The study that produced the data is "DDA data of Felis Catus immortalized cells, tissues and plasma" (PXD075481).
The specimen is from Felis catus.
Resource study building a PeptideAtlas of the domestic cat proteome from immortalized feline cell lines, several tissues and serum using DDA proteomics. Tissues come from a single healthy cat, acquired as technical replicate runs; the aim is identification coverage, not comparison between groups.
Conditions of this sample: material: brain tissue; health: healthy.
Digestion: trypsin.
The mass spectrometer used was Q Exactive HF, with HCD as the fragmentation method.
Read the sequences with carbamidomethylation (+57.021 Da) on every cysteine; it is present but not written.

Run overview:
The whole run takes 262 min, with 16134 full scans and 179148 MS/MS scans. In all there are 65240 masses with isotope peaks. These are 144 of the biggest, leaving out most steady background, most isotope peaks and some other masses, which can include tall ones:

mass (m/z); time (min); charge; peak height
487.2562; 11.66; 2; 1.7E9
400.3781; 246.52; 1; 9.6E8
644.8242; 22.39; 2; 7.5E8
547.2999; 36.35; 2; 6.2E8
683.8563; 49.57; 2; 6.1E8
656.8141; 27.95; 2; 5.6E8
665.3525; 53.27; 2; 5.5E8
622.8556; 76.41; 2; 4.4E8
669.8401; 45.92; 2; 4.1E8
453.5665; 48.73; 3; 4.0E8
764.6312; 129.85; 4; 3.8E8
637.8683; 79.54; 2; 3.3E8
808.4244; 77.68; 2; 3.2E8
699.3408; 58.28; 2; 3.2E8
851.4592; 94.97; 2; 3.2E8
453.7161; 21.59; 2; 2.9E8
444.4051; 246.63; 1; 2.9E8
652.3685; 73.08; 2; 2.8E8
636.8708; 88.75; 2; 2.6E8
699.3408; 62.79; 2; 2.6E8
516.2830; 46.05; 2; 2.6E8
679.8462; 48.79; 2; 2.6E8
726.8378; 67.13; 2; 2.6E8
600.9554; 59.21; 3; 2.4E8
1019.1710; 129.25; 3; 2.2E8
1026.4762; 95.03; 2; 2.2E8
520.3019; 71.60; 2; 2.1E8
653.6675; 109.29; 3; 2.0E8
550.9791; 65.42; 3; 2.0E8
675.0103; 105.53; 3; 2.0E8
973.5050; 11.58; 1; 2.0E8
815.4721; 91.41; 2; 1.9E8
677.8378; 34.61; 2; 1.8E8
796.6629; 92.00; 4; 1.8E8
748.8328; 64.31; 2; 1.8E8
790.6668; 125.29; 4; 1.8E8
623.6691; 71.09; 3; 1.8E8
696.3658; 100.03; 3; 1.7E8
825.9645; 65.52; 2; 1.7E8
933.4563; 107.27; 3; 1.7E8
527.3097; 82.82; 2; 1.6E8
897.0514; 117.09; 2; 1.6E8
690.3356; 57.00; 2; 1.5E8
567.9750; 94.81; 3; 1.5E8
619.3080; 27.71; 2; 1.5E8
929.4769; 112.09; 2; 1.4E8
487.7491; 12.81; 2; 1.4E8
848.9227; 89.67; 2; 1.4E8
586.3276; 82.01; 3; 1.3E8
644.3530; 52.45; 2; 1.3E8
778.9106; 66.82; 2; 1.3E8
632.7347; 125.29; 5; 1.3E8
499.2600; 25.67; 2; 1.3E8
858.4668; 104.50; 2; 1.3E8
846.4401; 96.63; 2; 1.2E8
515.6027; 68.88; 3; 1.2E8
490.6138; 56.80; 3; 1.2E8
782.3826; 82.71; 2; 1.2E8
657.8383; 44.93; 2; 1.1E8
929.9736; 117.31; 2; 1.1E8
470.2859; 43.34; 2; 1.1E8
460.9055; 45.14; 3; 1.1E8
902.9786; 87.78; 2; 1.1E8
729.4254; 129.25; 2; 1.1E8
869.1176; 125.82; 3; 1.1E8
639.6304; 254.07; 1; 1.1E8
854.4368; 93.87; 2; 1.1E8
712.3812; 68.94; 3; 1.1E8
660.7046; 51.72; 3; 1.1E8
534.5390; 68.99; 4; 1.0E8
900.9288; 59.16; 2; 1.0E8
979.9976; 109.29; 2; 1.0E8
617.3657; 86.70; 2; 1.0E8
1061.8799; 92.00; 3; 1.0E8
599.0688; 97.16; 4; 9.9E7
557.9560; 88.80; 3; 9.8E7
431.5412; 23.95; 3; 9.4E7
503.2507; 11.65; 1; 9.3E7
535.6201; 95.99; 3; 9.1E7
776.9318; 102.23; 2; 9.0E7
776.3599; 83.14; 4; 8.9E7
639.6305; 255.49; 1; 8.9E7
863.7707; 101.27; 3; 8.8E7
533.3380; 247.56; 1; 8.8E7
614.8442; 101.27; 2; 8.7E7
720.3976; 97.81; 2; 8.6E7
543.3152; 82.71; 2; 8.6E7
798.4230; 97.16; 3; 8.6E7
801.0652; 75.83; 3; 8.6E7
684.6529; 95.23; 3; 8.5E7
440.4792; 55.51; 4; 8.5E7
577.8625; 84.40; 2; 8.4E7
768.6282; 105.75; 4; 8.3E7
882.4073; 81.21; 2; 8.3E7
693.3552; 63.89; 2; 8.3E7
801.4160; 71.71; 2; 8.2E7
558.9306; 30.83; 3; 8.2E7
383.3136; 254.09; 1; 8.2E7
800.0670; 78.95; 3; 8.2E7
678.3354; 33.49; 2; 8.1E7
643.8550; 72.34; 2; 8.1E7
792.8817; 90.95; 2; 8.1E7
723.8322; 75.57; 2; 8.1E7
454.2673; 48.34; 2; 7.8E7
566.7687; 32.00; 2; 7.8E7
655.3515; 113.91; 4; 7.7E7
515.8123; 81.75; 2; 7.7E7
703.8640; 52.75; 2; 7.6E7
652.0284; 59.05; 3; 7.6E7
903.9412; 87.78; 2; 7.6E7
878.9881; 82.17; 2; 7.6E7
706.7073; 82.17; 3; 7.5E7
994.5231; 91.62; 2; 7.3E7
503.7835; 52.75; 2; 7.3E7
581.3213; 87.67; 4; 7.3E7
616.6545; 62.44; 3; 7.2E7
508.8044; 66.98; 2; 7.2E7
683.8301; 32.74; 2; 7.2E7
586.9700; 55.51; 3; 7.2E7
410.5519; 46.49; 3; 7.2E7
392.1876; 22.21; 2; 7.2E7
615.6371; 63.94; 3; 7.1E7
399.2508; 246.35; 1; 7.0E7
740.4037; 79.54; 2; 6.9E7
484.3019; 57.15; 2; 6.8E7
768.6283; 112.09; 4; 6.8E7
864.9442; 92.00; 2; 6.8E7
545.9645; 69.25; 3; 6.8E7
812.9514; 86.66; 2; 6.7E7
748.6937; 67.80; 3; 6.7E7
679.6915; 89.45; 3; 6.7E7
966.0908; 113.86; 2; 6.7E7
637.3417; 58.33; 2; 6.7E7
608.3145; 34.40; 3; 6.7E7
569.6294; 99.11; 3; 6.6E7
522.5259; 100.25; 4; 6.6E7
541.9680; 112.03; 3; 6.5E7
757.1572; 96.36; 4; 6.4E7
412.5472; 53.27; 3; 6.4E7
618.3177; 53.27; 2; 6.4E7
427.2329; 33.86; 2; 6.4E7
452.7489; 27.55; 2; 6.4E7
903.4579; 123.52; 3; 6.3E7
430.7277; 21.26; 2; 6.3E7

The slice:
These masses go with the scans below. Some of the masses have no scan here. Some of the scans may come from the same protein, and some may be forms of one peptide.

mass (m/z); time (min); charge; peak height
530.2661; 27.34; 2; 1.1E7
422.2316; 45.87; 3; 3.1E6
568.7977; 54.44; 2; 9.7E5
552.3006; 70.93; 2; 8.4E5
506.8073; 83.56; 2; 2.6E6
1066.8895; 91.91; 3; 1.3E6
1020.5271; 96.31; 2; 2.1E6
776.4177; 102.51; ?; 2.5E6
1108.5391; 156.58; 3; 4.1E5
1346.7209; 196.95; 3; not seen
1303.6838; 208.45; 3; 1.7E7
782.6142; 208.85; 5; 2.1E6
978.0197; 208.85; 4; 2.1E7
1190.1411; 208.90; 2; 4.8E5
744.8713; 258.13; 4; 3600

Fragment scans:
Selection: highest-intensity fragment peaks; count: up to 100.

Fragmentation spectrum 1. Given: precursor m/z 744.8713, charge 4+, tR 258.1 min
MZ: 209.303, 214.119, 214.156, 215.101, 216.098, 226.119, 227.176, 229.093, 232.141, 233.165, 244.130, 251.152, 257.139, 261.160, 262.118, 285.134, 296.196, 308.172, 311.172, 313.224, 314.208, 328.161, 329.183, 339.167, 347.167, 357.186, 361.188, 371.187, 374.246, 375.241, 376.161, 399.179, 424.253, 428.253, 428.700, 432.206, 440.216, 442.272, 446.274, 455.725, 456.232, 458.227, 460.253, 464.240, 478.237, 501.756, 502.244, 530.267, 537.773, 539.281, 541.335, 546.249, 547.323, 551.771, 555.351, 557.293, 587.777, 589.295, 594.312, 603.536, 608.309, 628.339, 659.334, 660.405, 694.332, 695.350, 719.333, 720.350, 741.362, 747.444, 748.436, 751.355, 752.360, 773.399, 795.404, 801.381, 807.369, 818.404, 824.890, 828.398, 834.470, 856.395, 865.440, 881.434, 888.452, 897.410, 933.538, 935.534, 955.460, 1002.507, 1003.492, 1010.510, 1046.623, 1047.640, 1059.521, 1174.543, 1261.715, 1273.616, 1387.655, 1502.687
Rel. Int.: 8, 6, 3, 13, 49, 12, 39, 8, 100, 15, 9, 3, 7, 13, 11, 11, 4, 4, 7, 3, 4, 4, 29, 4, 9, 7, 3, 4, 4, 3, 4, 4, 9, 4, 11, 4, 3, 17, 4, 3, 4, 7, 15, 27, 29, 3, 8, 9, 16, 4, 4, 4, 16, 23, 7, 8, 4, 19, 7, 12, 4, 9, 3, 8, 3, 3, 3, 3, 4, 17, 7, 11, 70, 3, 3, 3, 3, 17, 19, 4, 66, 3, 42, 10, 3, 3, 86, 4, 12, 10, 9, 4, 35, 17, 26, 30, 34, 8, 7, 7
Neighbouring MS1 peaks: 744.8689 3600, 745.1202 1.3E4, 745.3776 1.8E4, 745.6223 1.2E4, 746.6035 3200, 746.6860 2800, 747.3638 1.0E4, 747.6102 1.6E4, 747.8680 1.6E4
Ions assigned: y2 232.141, y3 347.167, y4 460.253, y5 589.295, y6 752.360, y7 865.440, y8 1002.507, y8++ 501.756, y9 1059.521, y9++ 530.267, y10 1174.543, y10++ 587.777, y11 1273.616, y12 1387.655, y12++ 694.332, y13++ 751.355, y14++ 824.890, y15++ 881.434, y18+++ 720.350, b2 215.101, b4 458.227, b5 557.293, b7 818.404, b8 955.460, b8++ 478.237, b9++ 551.771, b10++ 608.309, b13++ 795.404, b4-H2O 440.216, b5-H2O 539.281, b7-NH3 801.381, internal VN 214.119, internal IL 227.176, internal NN 229.093, internal FI-CO 233.165, internal DK 244.130, internal HL 251.152, internal FH-CO 257.139, internal FI 261.160, internal NF 262.118, internal FH 285.134, internal GHL 308.172, internal NNV 328.161, internal VNF 361.188, internal FIL 374.246, internal FNN 376.161, internal NFH 399.179, internal FHF 432.206, internal NFHF 546.249
Peptide: VDDKVNFHFILFNNVDGHLYELDGR (99%)
Protein: Ubiquitin carboxyl-terminal hydrolase (UCHL1, A0ABI7ZPN9)

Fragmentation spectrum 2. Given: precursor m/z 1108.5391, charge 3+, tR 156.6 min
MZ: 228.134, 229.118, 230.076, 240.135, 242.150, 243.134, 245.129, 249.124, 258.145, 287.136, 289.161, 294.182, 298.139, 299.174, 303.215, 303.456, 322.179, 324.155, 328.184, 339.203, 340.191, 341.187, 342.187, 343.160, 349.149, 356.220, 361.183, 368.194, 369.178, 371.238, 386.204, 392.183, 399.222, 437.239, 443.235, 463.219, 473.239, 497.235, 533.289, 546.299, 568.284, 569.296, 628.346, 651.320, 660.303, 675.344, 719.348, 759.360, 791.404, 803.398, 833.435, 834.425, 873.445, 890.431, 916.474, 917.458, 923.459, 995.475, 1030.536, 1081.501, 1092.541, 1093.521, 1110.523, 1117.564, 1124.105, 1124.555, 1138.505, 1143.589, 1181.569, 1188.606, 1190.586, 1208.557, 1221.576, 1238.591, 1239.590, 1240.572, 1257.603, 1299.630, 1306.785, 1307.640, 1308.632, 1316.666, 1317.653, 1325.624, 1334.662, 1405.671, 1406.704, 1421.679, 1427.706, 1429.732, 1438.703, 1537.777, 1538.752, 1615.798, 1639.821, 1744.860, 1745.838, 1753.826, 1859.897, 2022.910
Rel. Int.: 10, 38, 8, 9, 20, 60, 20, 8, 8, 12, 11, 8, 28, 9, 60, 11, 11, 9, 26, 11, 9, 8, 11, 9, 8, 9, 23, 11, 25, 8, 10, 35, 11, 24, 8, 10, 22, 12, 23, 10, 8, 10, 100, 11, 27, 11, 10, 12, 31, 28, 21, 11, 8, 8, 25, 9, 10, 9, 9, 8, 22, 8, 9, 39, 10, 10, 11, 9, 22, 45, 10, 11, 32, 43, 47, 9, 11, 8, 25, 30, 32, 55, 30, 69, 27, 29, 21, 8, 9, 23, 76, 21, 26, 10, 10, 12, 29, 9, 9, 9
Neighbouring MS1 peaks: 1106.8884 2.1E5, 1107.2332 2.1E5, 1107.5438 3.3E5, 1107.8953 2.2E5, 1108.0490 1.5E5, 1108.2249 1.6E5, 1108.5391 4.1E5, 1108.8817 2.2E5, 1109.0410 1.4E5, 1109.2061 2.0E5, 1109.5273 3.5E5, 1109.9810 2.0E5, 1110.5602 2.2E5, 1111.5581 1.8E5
Ions assigned: -
Peptide: no peptide assigned
A peptide near this m/z would explain some peaks: ELPEPLMTFELYDEWIQASNIQEQDKR (3+, m/z 1108.20): b2 243.134, y2 303.215, y4 546.299, y5 675.344, y6 803.398, y9 1117.564, y12 1429.732, y14 1744.860, y15 1859.897

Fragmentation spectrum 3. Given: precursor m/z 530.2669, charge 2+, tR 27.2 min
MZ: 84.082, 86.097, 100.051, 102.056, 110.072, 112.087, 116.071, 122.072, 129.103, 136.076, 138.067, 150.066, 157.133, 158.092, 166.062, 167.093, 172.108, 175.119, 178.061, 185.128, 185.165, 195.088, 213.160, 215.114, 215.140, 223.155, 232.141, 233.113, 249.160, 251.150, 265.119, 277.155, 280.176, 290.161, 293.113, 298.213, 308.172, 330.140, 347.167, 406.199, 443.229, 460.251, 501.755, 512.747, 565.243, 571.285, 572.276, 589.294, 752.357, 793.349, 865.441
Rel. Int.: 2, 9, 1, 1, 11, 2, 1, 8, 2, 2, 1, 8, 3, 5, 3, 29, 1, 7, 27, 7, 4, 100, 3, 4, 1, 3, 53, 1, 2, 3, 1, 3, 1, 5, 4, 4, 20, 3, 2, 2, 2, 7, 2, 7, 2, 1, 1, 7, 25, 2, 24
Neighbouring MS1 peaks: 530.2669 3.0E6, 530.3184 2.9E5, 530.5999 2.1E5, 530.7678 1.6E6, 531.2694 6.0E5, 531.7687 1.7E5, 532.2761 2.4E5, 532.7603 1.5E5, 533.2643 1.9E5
Relative to scan 1, the neutral mass is about 1916.94 Da lighter. The peaks in common include that scan's y2, y3, y4, y5, y6, y7 and y8++.
Ions assigned: y1 175.119, y2 232.141, y3 347.167, y4 460.251, y5 589.294, y6 752.357, y7 865.441, y8++ 501.755, b2 195.088, b3 308.172, y1-NH3 158.092, y2-NH3 215.114, y3-NH3 330.140, y4-NH3 443.229, y5-H2O 571.285, b3-H2O 290.161, a2 167.093, a3 280.176, internal HL-CO 223.155, internal LY-CO 249.160, internal HL 251.150, internal YE-CO 265.119, internal LY 277.155, internal YE 293.113, internal LYE 406.199, imm L/I 86.097, imm E 102.056, imm H 110.072, imm R-NH3 112.087, imm Y 136.076
Peptide: GHLYELDGR (99%)
Protein: Ubiquitin carboxyl-terminal hydrolase (UCHL1, A0ABI7ZPN9)

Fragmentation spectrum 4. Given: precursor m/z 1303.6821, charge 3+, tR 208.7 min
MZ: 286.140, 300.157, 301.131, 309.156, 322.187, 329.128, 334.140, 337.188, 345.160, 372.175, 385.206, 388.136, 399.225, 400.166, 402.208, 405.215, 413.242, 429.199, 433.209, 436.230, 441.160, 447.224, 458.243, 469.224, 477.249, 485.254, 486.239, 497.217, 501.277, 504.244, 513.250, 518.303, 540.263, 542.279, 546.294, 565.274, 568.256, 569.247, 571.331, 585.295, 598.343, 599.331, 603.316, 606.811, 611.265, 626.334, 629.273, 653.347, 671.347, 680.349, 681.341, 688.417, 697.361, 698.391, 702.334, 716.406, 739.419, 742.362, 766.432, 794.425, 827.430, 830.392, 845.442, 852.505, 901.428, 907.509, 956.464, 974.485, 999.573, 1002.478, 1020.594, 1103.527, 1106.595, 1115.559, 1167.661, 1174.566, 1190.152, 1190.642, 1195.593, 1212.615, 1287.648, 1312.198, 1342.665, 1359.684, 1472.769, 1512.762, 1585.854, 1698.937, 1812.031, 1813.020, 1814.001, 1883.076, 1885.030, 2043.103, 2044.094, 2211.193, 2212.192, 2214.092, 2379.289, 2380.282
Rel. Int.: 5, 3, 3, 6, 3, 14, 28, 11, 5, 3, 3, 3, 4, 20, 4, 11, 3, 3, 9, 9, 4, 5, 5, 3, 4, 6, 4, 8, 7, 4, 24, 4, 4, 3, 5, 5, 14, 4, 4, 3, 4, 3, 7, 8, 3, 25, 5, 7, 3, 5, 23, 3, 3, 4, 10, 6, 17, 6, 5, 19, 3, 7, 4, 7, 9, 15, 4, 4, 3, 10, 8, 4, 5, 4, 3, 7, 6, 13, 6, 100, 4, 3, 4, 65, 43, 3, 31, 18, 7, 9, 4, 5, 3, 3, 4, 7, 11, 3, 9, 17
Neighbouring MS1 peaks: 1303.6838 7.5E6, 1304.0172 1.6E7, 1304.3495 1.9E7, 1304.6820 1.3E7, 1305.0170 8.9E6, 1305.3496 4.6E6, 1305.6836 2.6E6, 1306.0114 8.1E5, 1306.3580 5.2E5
Ions assigned: y2 322.187, y3 436.230, y4 565.274, y5 702.334, y6 830.392, y7 901.428, y8 1002.478, y9 1115.559, y10 1212.615, y10++ 606.811, y11 1359.684, y11++ 680.349, y12 1472.769, y13 1585.854, y14 1698.937, y15 1812.031, y16 1883.076, y17 2043.103, y19 2211.193, y21 2379.289, b3 334.140, b4 433.209, b5 546.294, b6 603.316, b7 716.406, b8 845.442, b9 974.485, b10 1103.527, b11 1174.566, b12 1287.648, y10-NH3 1195.593, y11-NH3 1342.665, y11-H2O++ 671.347, b7-H2O 698.391, b8-H2O 827.430, b15-H2O 1512.762, a4 405.215, a5 518.303, internal ADV 286.140, internal GLE 300.157, internal PAC 329.128, internal PAPA 337.188, internal CAL 345.160, internal LEE 372.175, internal EEE 388.136, internal ADVL 399.225, internal APAC 400.166, internal LGLE 413.242, internal GLEE 429.199, internal CALL 458.243, internal PAPAC 497.217, internal PACAL 513.250, internal PAPACA 568.256, internal PACALL 626.334, y15 13C 1813.020, y17 13C 2044.094, y19 13C 2212.192, y21 13C 2380.282
Peptide: FADVLGLEEEALGSVPAPACALLLLFPLTAQHENFR (99%)
Protein: Ubiquitin carboxyl-terminal hydrolase (UCHL1, A0ABI7ZPN9)

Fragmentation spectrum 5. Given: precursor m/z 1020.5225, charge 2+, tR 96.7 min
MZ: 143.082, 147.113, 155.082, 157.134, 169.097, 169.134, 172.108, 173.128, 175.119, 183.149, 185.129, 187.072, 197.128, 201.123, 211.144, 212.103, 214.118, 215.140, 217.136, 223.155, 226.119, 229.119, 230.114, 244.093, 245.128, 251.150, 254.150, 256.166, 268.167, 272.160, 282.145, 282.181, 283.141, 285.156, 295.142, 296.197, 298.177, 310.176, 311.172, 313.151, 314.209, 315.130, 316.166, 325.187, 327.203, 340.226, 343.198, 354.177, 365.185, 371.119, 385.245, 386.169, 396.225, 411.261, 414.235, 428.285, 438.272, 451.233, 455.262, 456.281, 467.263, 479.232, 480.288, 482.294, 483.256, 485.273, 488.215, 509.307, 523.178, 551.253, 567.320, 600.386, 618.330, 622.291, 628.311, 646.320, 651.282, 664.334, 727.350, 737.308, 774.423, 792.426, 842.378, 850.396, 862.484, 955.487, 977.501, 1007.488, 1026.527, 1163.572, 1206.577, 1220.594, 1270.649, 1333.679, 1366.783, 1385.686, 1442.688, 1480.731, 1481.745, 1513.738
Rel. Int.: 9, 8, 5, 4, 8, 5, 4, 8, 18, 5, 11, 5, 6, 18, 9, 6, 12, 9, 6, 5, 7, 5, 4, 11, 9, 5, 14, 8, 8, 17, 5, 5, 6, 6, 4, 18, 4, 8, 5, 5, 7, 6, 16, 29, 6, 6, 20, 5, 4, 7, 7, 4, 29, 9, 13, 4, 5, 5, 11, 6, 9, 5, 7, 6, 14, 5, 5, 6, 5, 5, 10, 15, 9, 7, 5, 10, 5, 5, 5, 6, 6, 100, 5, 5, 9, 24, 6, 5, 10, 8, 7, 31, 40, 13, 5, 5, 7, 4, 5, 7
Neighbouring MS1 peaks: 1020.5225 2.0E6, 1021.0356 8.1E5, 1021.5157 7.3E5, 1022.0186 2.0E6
Ions assigned: y1 147.113, y2 310.176, y4 480.288, y5 567.320, y8 792.426, y9 955.487, y10 1026.527, y12 1270.649, y13 1385.686, y14 1442.688, y15 1513.738, b2 201.123, b3 314.209, b4 385.245, b5 456.281, y8-H2O 774.423, b3-H2O 296.197, b5-H2O 438.272, b6-H2O 509.307, a2 173.128, a5 428.285, internal AAA 214.118, internal PGA 226.119, internal AGD 244.093, internal SLA-H2O 254.150, internal LAA 256.166, internal SLA 272.160, internal AAAA 285.156, internal PGAS 313.151, internal AAGD 315.130, internal PFA 316.166, internal LAAA 327.203, internal SLAA 343.198, internal PFAY 479.232, internal PGASGL 483.256
Peptide: LSLAAAAGDPFAYPGASGLYK (99%)
Protein: SRC kinase signaling inhibitor 1 (SRCIN1, A0ABI7YIY5)

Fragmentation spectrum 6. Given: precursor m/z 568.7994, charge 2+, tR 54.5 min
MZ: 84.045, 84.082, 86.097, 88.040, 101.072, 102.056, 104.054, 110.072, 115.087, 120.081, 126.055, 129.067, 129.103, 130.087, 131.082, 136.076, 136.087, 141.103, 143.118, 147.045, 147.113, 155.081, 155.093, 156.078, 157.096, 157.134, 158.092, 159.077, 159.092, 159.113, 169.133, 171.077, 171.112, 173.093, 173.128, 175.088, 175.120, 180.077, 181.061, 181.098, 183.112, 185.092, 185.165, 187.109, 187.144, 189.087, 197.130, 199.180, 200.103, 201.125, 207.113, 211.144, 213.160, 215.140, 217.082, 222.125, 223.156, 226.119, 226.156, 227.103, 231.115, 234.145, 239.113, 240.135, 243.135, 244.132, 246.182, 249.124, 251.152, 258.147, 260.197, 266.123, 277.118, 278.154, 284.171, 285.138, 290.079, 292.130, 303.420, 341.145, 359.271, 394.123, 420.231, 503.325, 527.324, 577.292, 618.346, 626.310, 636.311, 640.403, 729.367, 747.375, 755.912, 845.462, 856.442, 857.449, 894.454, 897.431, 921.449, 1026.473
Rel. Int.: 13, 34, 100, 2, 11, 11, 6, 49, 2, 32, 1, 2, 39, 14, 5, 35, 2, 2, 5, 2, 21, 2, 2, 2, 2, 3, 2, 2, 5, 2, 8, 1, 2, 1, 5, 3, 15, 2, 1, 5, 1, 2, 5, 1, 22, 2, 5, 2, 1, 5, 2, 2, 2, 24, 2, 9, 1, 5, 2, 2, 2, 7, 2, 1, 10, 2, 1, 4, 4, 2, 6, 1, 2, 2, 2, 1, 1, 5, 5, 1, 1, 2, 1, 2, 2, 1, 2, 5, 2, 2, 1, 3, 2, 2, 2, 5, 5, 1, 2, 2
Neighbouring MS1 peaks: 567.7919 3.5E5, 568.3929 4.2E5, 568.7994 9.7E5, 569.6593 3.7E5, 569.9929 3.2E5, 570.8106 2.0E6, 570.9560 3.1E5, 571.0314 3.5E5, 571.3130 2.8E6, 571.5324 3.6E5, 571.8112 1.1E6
Ions assigned: y1 147.113, y2 260.197, y3 359.271, y5 503.325, y6 618.346, y7 747.375, y8 894.454, b2 243.135, y1-H2O 129.103, y1-NH3 130.087, y7-H2O 729.367, a2 215.140, internal GSV-H2O 226.119, internal GSV 244.132, imm E-H2O 84.045, imm K-NH3 84.082, imm L/I 86.097, imm D 88.040, imm E 102.056, imm F 120.081
Peptide: LEFEDGSVLK (99%)
Protein: Ubiquitin carboxyl-terminal hydrolase (UCHL1, A0ABI7ZPN9)

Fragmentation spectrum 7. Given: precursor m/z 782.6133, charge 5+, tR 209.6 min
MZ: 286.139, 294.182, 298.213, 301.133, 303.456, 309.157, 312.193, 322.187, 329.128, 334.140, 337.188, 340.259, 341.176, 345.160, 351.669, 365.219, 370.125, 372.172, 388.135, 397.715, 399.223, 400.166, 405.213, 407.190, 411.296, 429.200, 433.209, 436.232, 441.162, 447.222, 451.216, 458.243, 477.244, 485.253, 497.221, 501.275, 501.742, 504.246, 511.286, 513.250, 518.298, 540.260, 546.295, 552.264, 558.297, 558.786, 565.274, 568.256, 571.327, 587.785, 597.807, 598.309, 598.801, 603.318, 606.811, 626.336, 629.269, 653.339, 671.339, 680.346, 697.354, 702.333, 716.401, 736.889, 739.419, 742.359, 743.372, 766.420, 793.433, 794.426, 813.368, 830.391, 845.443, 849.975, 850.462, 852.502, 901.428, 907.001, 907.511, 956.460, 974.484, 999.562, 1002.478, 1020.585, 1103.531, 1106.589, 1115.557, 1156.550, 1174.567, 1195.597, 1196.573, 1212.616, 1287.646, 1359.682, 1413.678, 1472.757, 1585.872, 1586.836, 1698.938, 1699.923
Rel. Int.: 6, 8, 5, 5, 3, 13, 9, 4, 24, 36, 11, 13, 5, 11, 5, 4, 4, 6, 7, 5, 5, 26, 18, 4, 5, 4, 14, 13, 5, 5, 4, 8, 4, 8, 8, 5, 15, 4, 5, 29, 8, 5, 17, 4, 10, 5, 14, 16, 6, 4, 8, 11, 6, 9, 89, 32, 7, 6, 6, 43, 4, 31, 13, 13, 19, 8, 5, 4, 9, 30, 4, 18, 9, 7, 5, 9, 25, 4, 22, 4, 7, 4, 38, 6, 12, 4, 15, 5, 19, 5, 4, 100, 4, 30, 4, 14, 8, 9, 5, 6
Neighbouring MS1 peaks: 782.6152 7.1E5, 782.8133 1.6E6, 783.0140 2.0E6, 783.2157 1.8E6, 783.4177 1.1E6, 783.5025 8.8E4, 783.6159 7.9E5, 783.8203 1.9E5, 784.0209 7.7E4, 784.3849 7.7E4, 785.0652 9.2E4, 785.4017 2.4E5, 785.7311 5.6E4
The same neutral mass as scan 4, at another charge. Shared peaks include that scan's y9, y10, y10++, y11, y11++, y12, y13 and y14.
Ions assigned: y2 322.187, y3 436.232, y4 565.274, y5 702.333, y5++ 351.669, y6 830.391, y7 901.428, y7++ 451.216, y8 1002.478, y8++ 501.742, y9 1115.557, y10 1212.616, y10++ 606.811, y11 1359.682, y11++ 680.346, y12 1472.757, y12++ 736.889, y13 1585.872, y13++ 793.433, y14 1698.938, y14++ 849.975, b3 334.140, b4 433.209, b5 546.295, b6 603.318, b7 716.401, b8 845.443, b9 974.484, b10 1103.531, b11 1174.567, b12 1287.646, y6-NH3 813.368, y6-NH3++ 407.190, y10-NH3 1195.597, y10-H2O++ 597.807, y11-H2O++ 671.339, b11-H2O 1156.550, b14-H2O 1413.678, a4 405.213, a5 518.298, internal ADV 286.139, internal PLT-H2O 294.182, internal ALL 298.213, internal PLT 312.193, internal PAC 329.128, internal PAPA 337.188, internal LLL 340.259, internal CAL 345.160, internal VPAP 365.219, internal EEE-H2O 370.125, internal EEE 388.135, internal ADVL 399.223, internal APAC 400.166, internal ALLL 411.296, internal GLEE 429.200, internal CALL 458.243, internal PAPAC 497.221, internal PLTAQ 511.286, internal PACAL 513.250, internal PAPACA 568.256, internal PACALL 626.336, y10-H2O++ 13C 598.309
Peptide: FADVLGLEEEALGSVPAPACALLLLFPLTAQHENFR (99%)
Protein: Ubiquitin carboxyl-terminal hydrolase (UCHL1, A0ABI7ZPN9)

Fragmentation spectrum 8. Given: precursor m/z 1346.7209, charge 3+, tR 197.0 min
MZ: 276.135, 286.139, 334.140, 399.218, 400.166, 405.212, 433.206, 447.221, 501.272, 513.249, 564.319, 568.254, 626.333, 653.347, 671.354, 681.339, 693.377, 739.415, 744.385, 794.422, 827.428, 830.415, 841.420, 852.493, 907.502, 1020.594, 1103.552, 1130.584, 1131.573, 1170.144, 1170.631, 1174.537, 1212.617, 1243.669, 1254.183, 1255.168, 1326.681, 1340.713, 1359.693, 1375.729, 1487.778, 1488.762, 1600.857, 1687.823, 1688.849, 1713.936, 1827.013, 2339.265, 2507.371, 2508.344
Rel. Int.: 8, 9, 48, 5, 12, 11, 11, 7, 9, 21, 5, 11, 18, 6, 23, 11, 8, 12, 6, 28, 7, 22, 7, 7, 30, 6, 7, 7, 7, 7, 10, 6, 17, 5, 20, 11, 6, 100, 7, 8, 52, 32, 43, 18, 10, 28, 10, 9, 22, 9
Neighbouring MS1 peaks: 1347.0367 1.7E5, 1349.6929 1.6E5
Ions assigned: y4 564.319, y5 693.377, y6 830.415, y9 1130.584, y10 1243.669, y11 1340.713, y12 1487.778, y12++ 744.385, y13 1600.857, y14 1713.936, y15 1827.013, y20 2339.265, y20++ 1170.144, y22 2507.371, y22++ 1254.183, y25++ 1375.729, b3 334.140, b4 433.206, b8-H2O 827.428, b13-H2O 1326.681, a4 405.212, internal ADV 286.139, internal APAC 400.166, internal PACAL 513.249, internal PAPACA 568.254, internal PACALL 626.333
Peptide: FADVLGLEEEALGSVPAPACALLLLFPLTAQHENFRK via the M+1 peak (90%)
Protein: Ubiquitin carboxyl-terminal hydrolase (UCHL1, A0ABI7ZPN9)

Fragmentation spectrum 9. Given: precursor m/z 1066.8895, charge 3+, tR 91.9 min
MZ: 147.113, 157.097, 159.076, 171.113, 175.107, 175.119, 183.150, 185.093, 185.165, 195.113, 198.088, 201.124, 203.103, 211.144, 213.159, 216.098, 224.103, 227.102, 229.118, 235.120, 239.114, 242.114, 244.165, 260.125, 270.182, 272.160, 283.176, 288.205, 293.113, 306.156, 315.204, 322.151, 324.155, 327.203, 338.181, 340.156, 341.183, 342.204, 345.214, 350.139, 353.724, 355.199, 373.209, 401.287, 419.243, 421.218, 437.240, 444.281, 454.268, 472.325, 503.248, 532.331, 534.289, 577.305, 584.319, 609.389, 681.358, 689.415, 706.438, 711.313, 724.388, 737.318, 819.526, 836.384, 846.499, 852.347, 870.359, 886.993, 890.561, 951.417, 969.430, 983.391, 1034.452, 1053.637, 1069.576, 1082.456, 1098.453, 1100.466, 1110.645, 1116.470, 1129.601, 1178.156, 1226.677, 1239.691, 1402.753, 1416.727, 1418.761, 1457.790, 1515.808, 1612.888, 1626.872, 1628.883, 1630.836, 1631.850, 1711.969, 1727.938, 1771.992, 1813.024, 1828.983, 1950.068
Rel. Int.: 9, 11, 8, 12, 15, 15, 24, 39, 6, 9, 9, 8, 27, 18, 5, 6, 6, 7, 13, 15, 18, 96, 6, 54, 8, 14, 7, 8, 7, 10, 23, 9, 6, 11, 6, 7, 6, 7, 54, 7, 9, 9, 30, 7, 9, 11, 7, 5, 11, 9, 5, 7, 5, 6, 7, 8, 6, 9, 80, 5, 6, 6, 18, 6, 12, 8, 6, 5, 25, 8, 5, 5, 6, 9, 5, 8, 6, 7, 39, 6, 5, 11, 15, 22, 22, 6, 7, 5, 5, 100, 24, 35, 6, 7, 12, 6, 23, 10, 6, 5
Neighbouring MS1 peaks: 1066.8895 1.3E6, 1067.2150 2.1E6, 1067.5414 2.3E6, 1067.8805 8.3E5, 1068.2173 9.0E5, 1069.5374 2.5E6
Ions assigned: y1 147.113, y3 315.204, y18 1771.992, y23++ 1178.156, y24++ 1226.677, b2 159.076, b3 216.098, y2-NH3 201.124, b3-H2O 198.088
Peptide: SAGGSSTAGAPPPELFPGPGERPLVGFGPPVPAK (60%); or other (40%)
Protein: SRC kinase signaling inhibitor 1 (SRCIN1, A0ABI7YIY5), if the peptide is right
Probable second peptide in the scan: TTGIVM[Oxidation]DSGDGVTHTVPIYEGYALPHAILR (3+, m/z 1067.20): y1 175.119, b2 203.103, b3 260.125, y2 288.205, b4 373.209, y3 401.287, y4 472.325, y5 609.389, y6 706.438, y7 819.526, y8 890.561, y10 1110.645, y11 1239.691, y12 1402.753, y14 1612.888, y15 1711.969, y17 1950.068

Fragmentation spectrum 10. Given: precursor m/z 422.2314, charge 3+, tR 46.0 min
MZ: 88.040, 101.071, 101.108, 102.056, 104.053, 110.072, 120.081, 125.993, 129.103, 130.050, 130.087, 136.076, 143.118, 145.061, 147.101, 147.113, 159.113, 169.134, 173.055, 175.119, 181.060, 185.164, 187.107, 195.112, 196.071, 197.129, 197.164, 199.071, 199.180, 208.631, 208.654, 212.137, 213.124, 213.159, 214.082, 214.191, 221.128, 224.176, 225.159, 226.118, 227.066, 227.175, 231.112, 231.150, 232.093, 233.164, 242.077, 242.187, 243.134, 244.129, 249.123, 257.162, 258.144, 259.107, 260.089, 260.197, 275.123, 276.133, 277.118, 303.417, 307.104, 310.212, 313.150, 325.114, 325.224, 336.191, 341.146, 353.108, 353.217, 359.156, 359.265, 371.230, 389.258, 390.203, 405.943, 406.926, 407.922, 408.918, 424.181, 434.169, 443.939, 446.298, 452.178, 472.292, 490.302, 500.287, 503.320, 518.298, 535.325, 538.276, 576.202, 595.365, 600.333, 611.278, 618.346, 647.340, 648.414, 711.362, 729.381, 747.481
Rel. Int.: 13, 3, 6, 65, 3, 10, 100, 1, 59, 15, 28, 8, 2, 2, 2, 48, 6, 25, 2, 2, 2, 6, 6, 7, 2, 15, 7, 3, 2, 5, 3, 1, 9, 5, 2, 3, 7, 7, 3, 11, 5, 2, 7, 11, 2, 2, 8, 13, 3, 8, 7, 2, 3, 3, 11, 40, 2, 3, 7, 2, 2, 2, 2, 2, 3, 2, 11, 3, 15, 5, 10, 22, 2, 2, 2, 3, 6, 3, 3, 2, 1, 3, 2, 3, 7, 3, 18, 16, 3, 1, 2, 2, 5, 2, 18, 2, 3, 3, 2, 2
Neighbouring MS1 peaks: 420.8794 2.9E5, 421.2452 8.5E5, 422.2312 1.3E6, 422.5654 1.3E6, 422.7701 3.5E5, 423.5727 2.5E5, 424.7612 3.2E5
Compared with scan 6, the neutral mass is about 128.09 Da heavier. The peaks in common include that scan's y1, y2, y3, y5 and y6. Shifted by that mass: that scan's b2 to 371.230 (b3 here).
Ions assigned: y1 147.113, y2 260.197, y3 359.265, y4 446.298, y5 503.320, y6 618.346, b2 242.187, b3 371.230, b4 518.298, b5 647.340, y1-H2O 129.103, y1-NH3 130.087, y6-H2O 600.333, y7-H2O 729.381, b2-H2O 224.176, b2-NH3 225.159, b3-H2O 353.217, b4-H2O 500.287, a1 101.108, a2 214.191, a4 490.302, internal GS 145.061, internal SV-CO 159.113, internal DG 173.055, internal VL-CO 185.164, internal SV 187.107, internal VL 213.159, internal GSV-H2O 226.118, internal DGS-H2O 242.077, internal LE 243.134, internal GSV 244.129, internal EF-CO 249.123, internal EF-H2O 259.107, internal DGS 260.089, internal EF 277.118, internal DGSV 359.156, internal LEF 390.203, imm D 88.040, imm E 102.056, imm F 120.081
Peptide: KLEFEDGSVLK (99%)
Protein: Ubiquitin carboxyl-terminal hydrolase (UCHL1, A0ABI7ZPN9)

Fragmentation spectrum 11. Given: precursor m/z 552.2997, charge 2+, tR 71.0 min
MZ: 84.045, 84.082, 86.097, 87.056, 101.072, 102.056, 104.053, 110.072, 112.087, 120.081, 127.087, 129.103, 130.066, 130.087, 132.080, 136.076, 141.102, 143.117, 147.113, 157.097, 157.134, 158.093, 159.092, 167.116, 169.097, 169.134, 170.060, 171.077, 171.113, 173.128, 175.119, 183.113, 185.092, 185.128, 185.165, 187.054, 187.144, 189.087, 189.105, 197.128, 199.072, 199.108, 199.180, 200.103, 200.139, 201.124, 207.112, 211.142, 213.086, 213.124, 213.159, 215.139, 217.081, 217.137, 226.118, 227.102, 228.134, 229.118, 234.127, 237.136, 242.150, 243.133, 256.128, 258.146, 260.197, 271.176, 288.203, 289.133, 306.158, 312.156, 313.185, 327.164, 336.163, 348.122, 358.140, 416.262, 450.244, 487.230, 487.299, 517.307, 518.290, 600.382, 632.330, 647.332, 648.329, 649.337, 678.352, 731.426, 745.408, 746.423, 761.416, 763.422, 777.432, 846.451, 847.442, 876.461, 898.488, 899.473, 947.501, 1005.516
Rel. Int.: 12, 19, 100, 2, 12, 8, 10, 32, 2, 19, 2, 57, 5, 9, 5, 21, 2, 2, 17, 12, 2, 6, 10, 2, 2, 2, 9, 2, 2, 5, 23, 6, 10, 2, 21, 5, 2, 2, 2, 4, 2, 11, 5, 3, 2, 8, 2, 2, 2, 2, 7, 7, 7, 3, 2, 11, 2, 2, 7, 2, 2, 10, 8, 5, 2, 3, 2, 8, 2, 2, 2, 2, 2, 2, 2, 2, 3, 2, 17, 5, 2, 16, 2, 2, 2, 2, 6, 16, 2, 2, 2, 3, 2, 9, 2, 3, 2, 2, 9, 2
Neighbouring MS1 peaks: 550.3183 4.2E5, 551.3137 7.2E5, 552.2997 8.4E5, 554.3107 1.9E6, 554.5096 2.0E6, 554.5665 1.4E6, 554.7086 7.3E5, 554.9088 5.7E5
Ions assigned: y1 175.119, y2 288.203, y3 416.262, y4 487.299, y5 600.382, y6 731.426, y7 846.451, y8 947.501, b2 157.097, b3 258.146, y1-NH3 158.093, y2-NH3 271.176, a2 129.103, internal LAQ 313.185, internal TDM 348.122, imm Q-NH3 84.045, imm L/I 86.097, imm Q 101.072, imm M 104.053, imm R-NH3 112.087
Peptide: GVTDMLAQIR (99%)
Protein: SRC kinase signaling inhibitor 1 (SRCIN1, A0ABI7YIY5)

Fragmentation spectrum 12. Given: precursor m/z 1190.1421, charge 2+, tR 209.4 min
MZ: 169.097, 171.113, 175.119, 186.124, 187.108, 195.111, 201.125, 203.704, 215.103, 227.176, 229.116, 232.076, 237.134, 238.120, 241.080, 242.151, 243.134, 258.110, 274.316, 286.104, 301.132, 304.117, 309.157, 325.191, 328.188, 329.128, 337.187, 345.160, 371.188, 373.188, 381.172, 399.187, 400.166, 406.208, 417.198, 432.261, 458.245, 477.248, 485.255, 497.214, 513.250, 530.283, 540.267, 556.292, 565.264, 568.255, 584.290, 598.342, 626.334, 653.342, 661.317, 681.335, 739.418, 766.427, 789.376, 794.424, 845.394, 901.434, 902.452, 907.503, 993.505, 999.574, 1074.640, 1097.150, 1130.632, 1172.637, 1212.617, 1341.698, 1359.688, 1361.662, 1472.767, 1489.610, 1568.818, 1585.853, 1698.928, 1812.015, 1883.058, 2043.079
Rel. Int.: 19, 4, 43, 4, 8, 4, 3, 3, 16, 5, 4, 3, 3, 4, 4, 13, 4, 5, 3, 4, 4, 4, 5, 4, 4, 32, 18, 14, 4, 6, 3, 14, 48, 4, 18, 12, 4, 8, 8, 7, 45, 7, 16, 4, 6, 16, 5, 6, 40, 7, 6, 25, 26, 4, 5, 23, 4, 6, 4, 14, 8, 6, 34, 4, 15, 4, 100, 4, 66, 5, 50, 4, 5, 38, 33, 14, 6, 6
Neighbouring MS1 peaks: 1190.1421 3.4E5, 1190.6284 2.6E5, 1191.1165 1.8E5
Relative to scan 4, this peptide measures about 1529.75 Da lighter. Recurring here: scan 4's y10, y11, y12, y13, y14, y15, y16 and y17.
Ions assigned: y1 175.119, y4 565.264, y7 901.434, y10 1212.617, y11 1359.688, y12 1472.767, y13 1585.853, y14 1698.928, y15 1812.015, y16 1883.058, y17 2043.079, b2 169.097, b4 337.187, b5 497.214, b6 568.255, b7 681.335, b8 794.424, b9 907.503, y13-NH3 1568.818, a7 653.342, a8 766.427, internal LL 227.176, internal AC 232.076, internal PAC 329.128, internal CAL 345.160, internal APAC 400.166, internal CALL 458.245, internal PACAL 513.250, internal PACALL 626.334
Peptide: PAPACALLLLFPLTAQHENFR (99%)
Protein: Ubiquitin carboxyl-terminal hydrolase (UCHL1, A0ABI7ZPN9)

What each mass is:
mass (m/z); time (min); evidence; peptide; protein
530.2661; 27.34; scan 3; GHLYELDGR; UCHL1
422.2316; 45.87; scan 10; KLEFEDGSVLK; UCHL1
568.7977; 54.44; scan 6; LEFEDGSVLK; UCHL1
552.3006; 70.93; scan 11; GVTDMLAQIR; SRCIN1
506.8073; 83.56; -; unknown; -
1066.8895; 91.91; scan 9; SAGGSSTAGAPPPELFPGPGERPLVGFGPPVPAK (uncertain); SRCIN1, if the peptide is right
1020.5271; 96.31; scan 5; LSLAAAAGDPFAYPGASGLYK; SRCIN1
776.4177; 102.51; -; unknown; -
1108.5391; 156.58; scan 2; unknown; -
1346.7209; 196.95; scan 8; FADVLGLEEEALGSVPAPACALLLLFPLTAQHENFRK via the M+1 peak; UCHL1
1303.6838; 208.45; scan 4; FADVLGLEEEALGSVPAPACALLLLFPLTAQHENFR; UCHL1
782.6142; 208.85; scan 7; FADVLGLEEEALGSVPAPACALLLLFPLTAQHENFR; UCHL1
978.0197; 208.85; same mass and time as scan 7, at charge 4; FADVLGLEEEALGSVPAPACALLLLFPLTAQHENFR; UCHL1
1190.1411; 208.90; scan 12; PAPACALLLLFPLTAQHENFR; UCHL1
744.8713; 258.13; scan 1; VDDKVNFHFILFNNVDGHLYELDGR; UCHL1

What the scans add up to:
- Scans 1, 3, 4, 6, 7, 8, 10 and 12: 7 peptides of Ubiquitin carboxyl-terminal hydrolase (UCHL1, A0ABI7ZPN9). These scans cover residues 152-188, 229-239 and 278-302 of its 347 residues.
- Scans 5 and 11: 2 peptides of SRC kinase signaling inhibitor 1 (SRCIN1, A0ABI7YIY5). These scans cover residues 578-598 and 986-995 of its 1587 residues. Scan 9 may belong here too.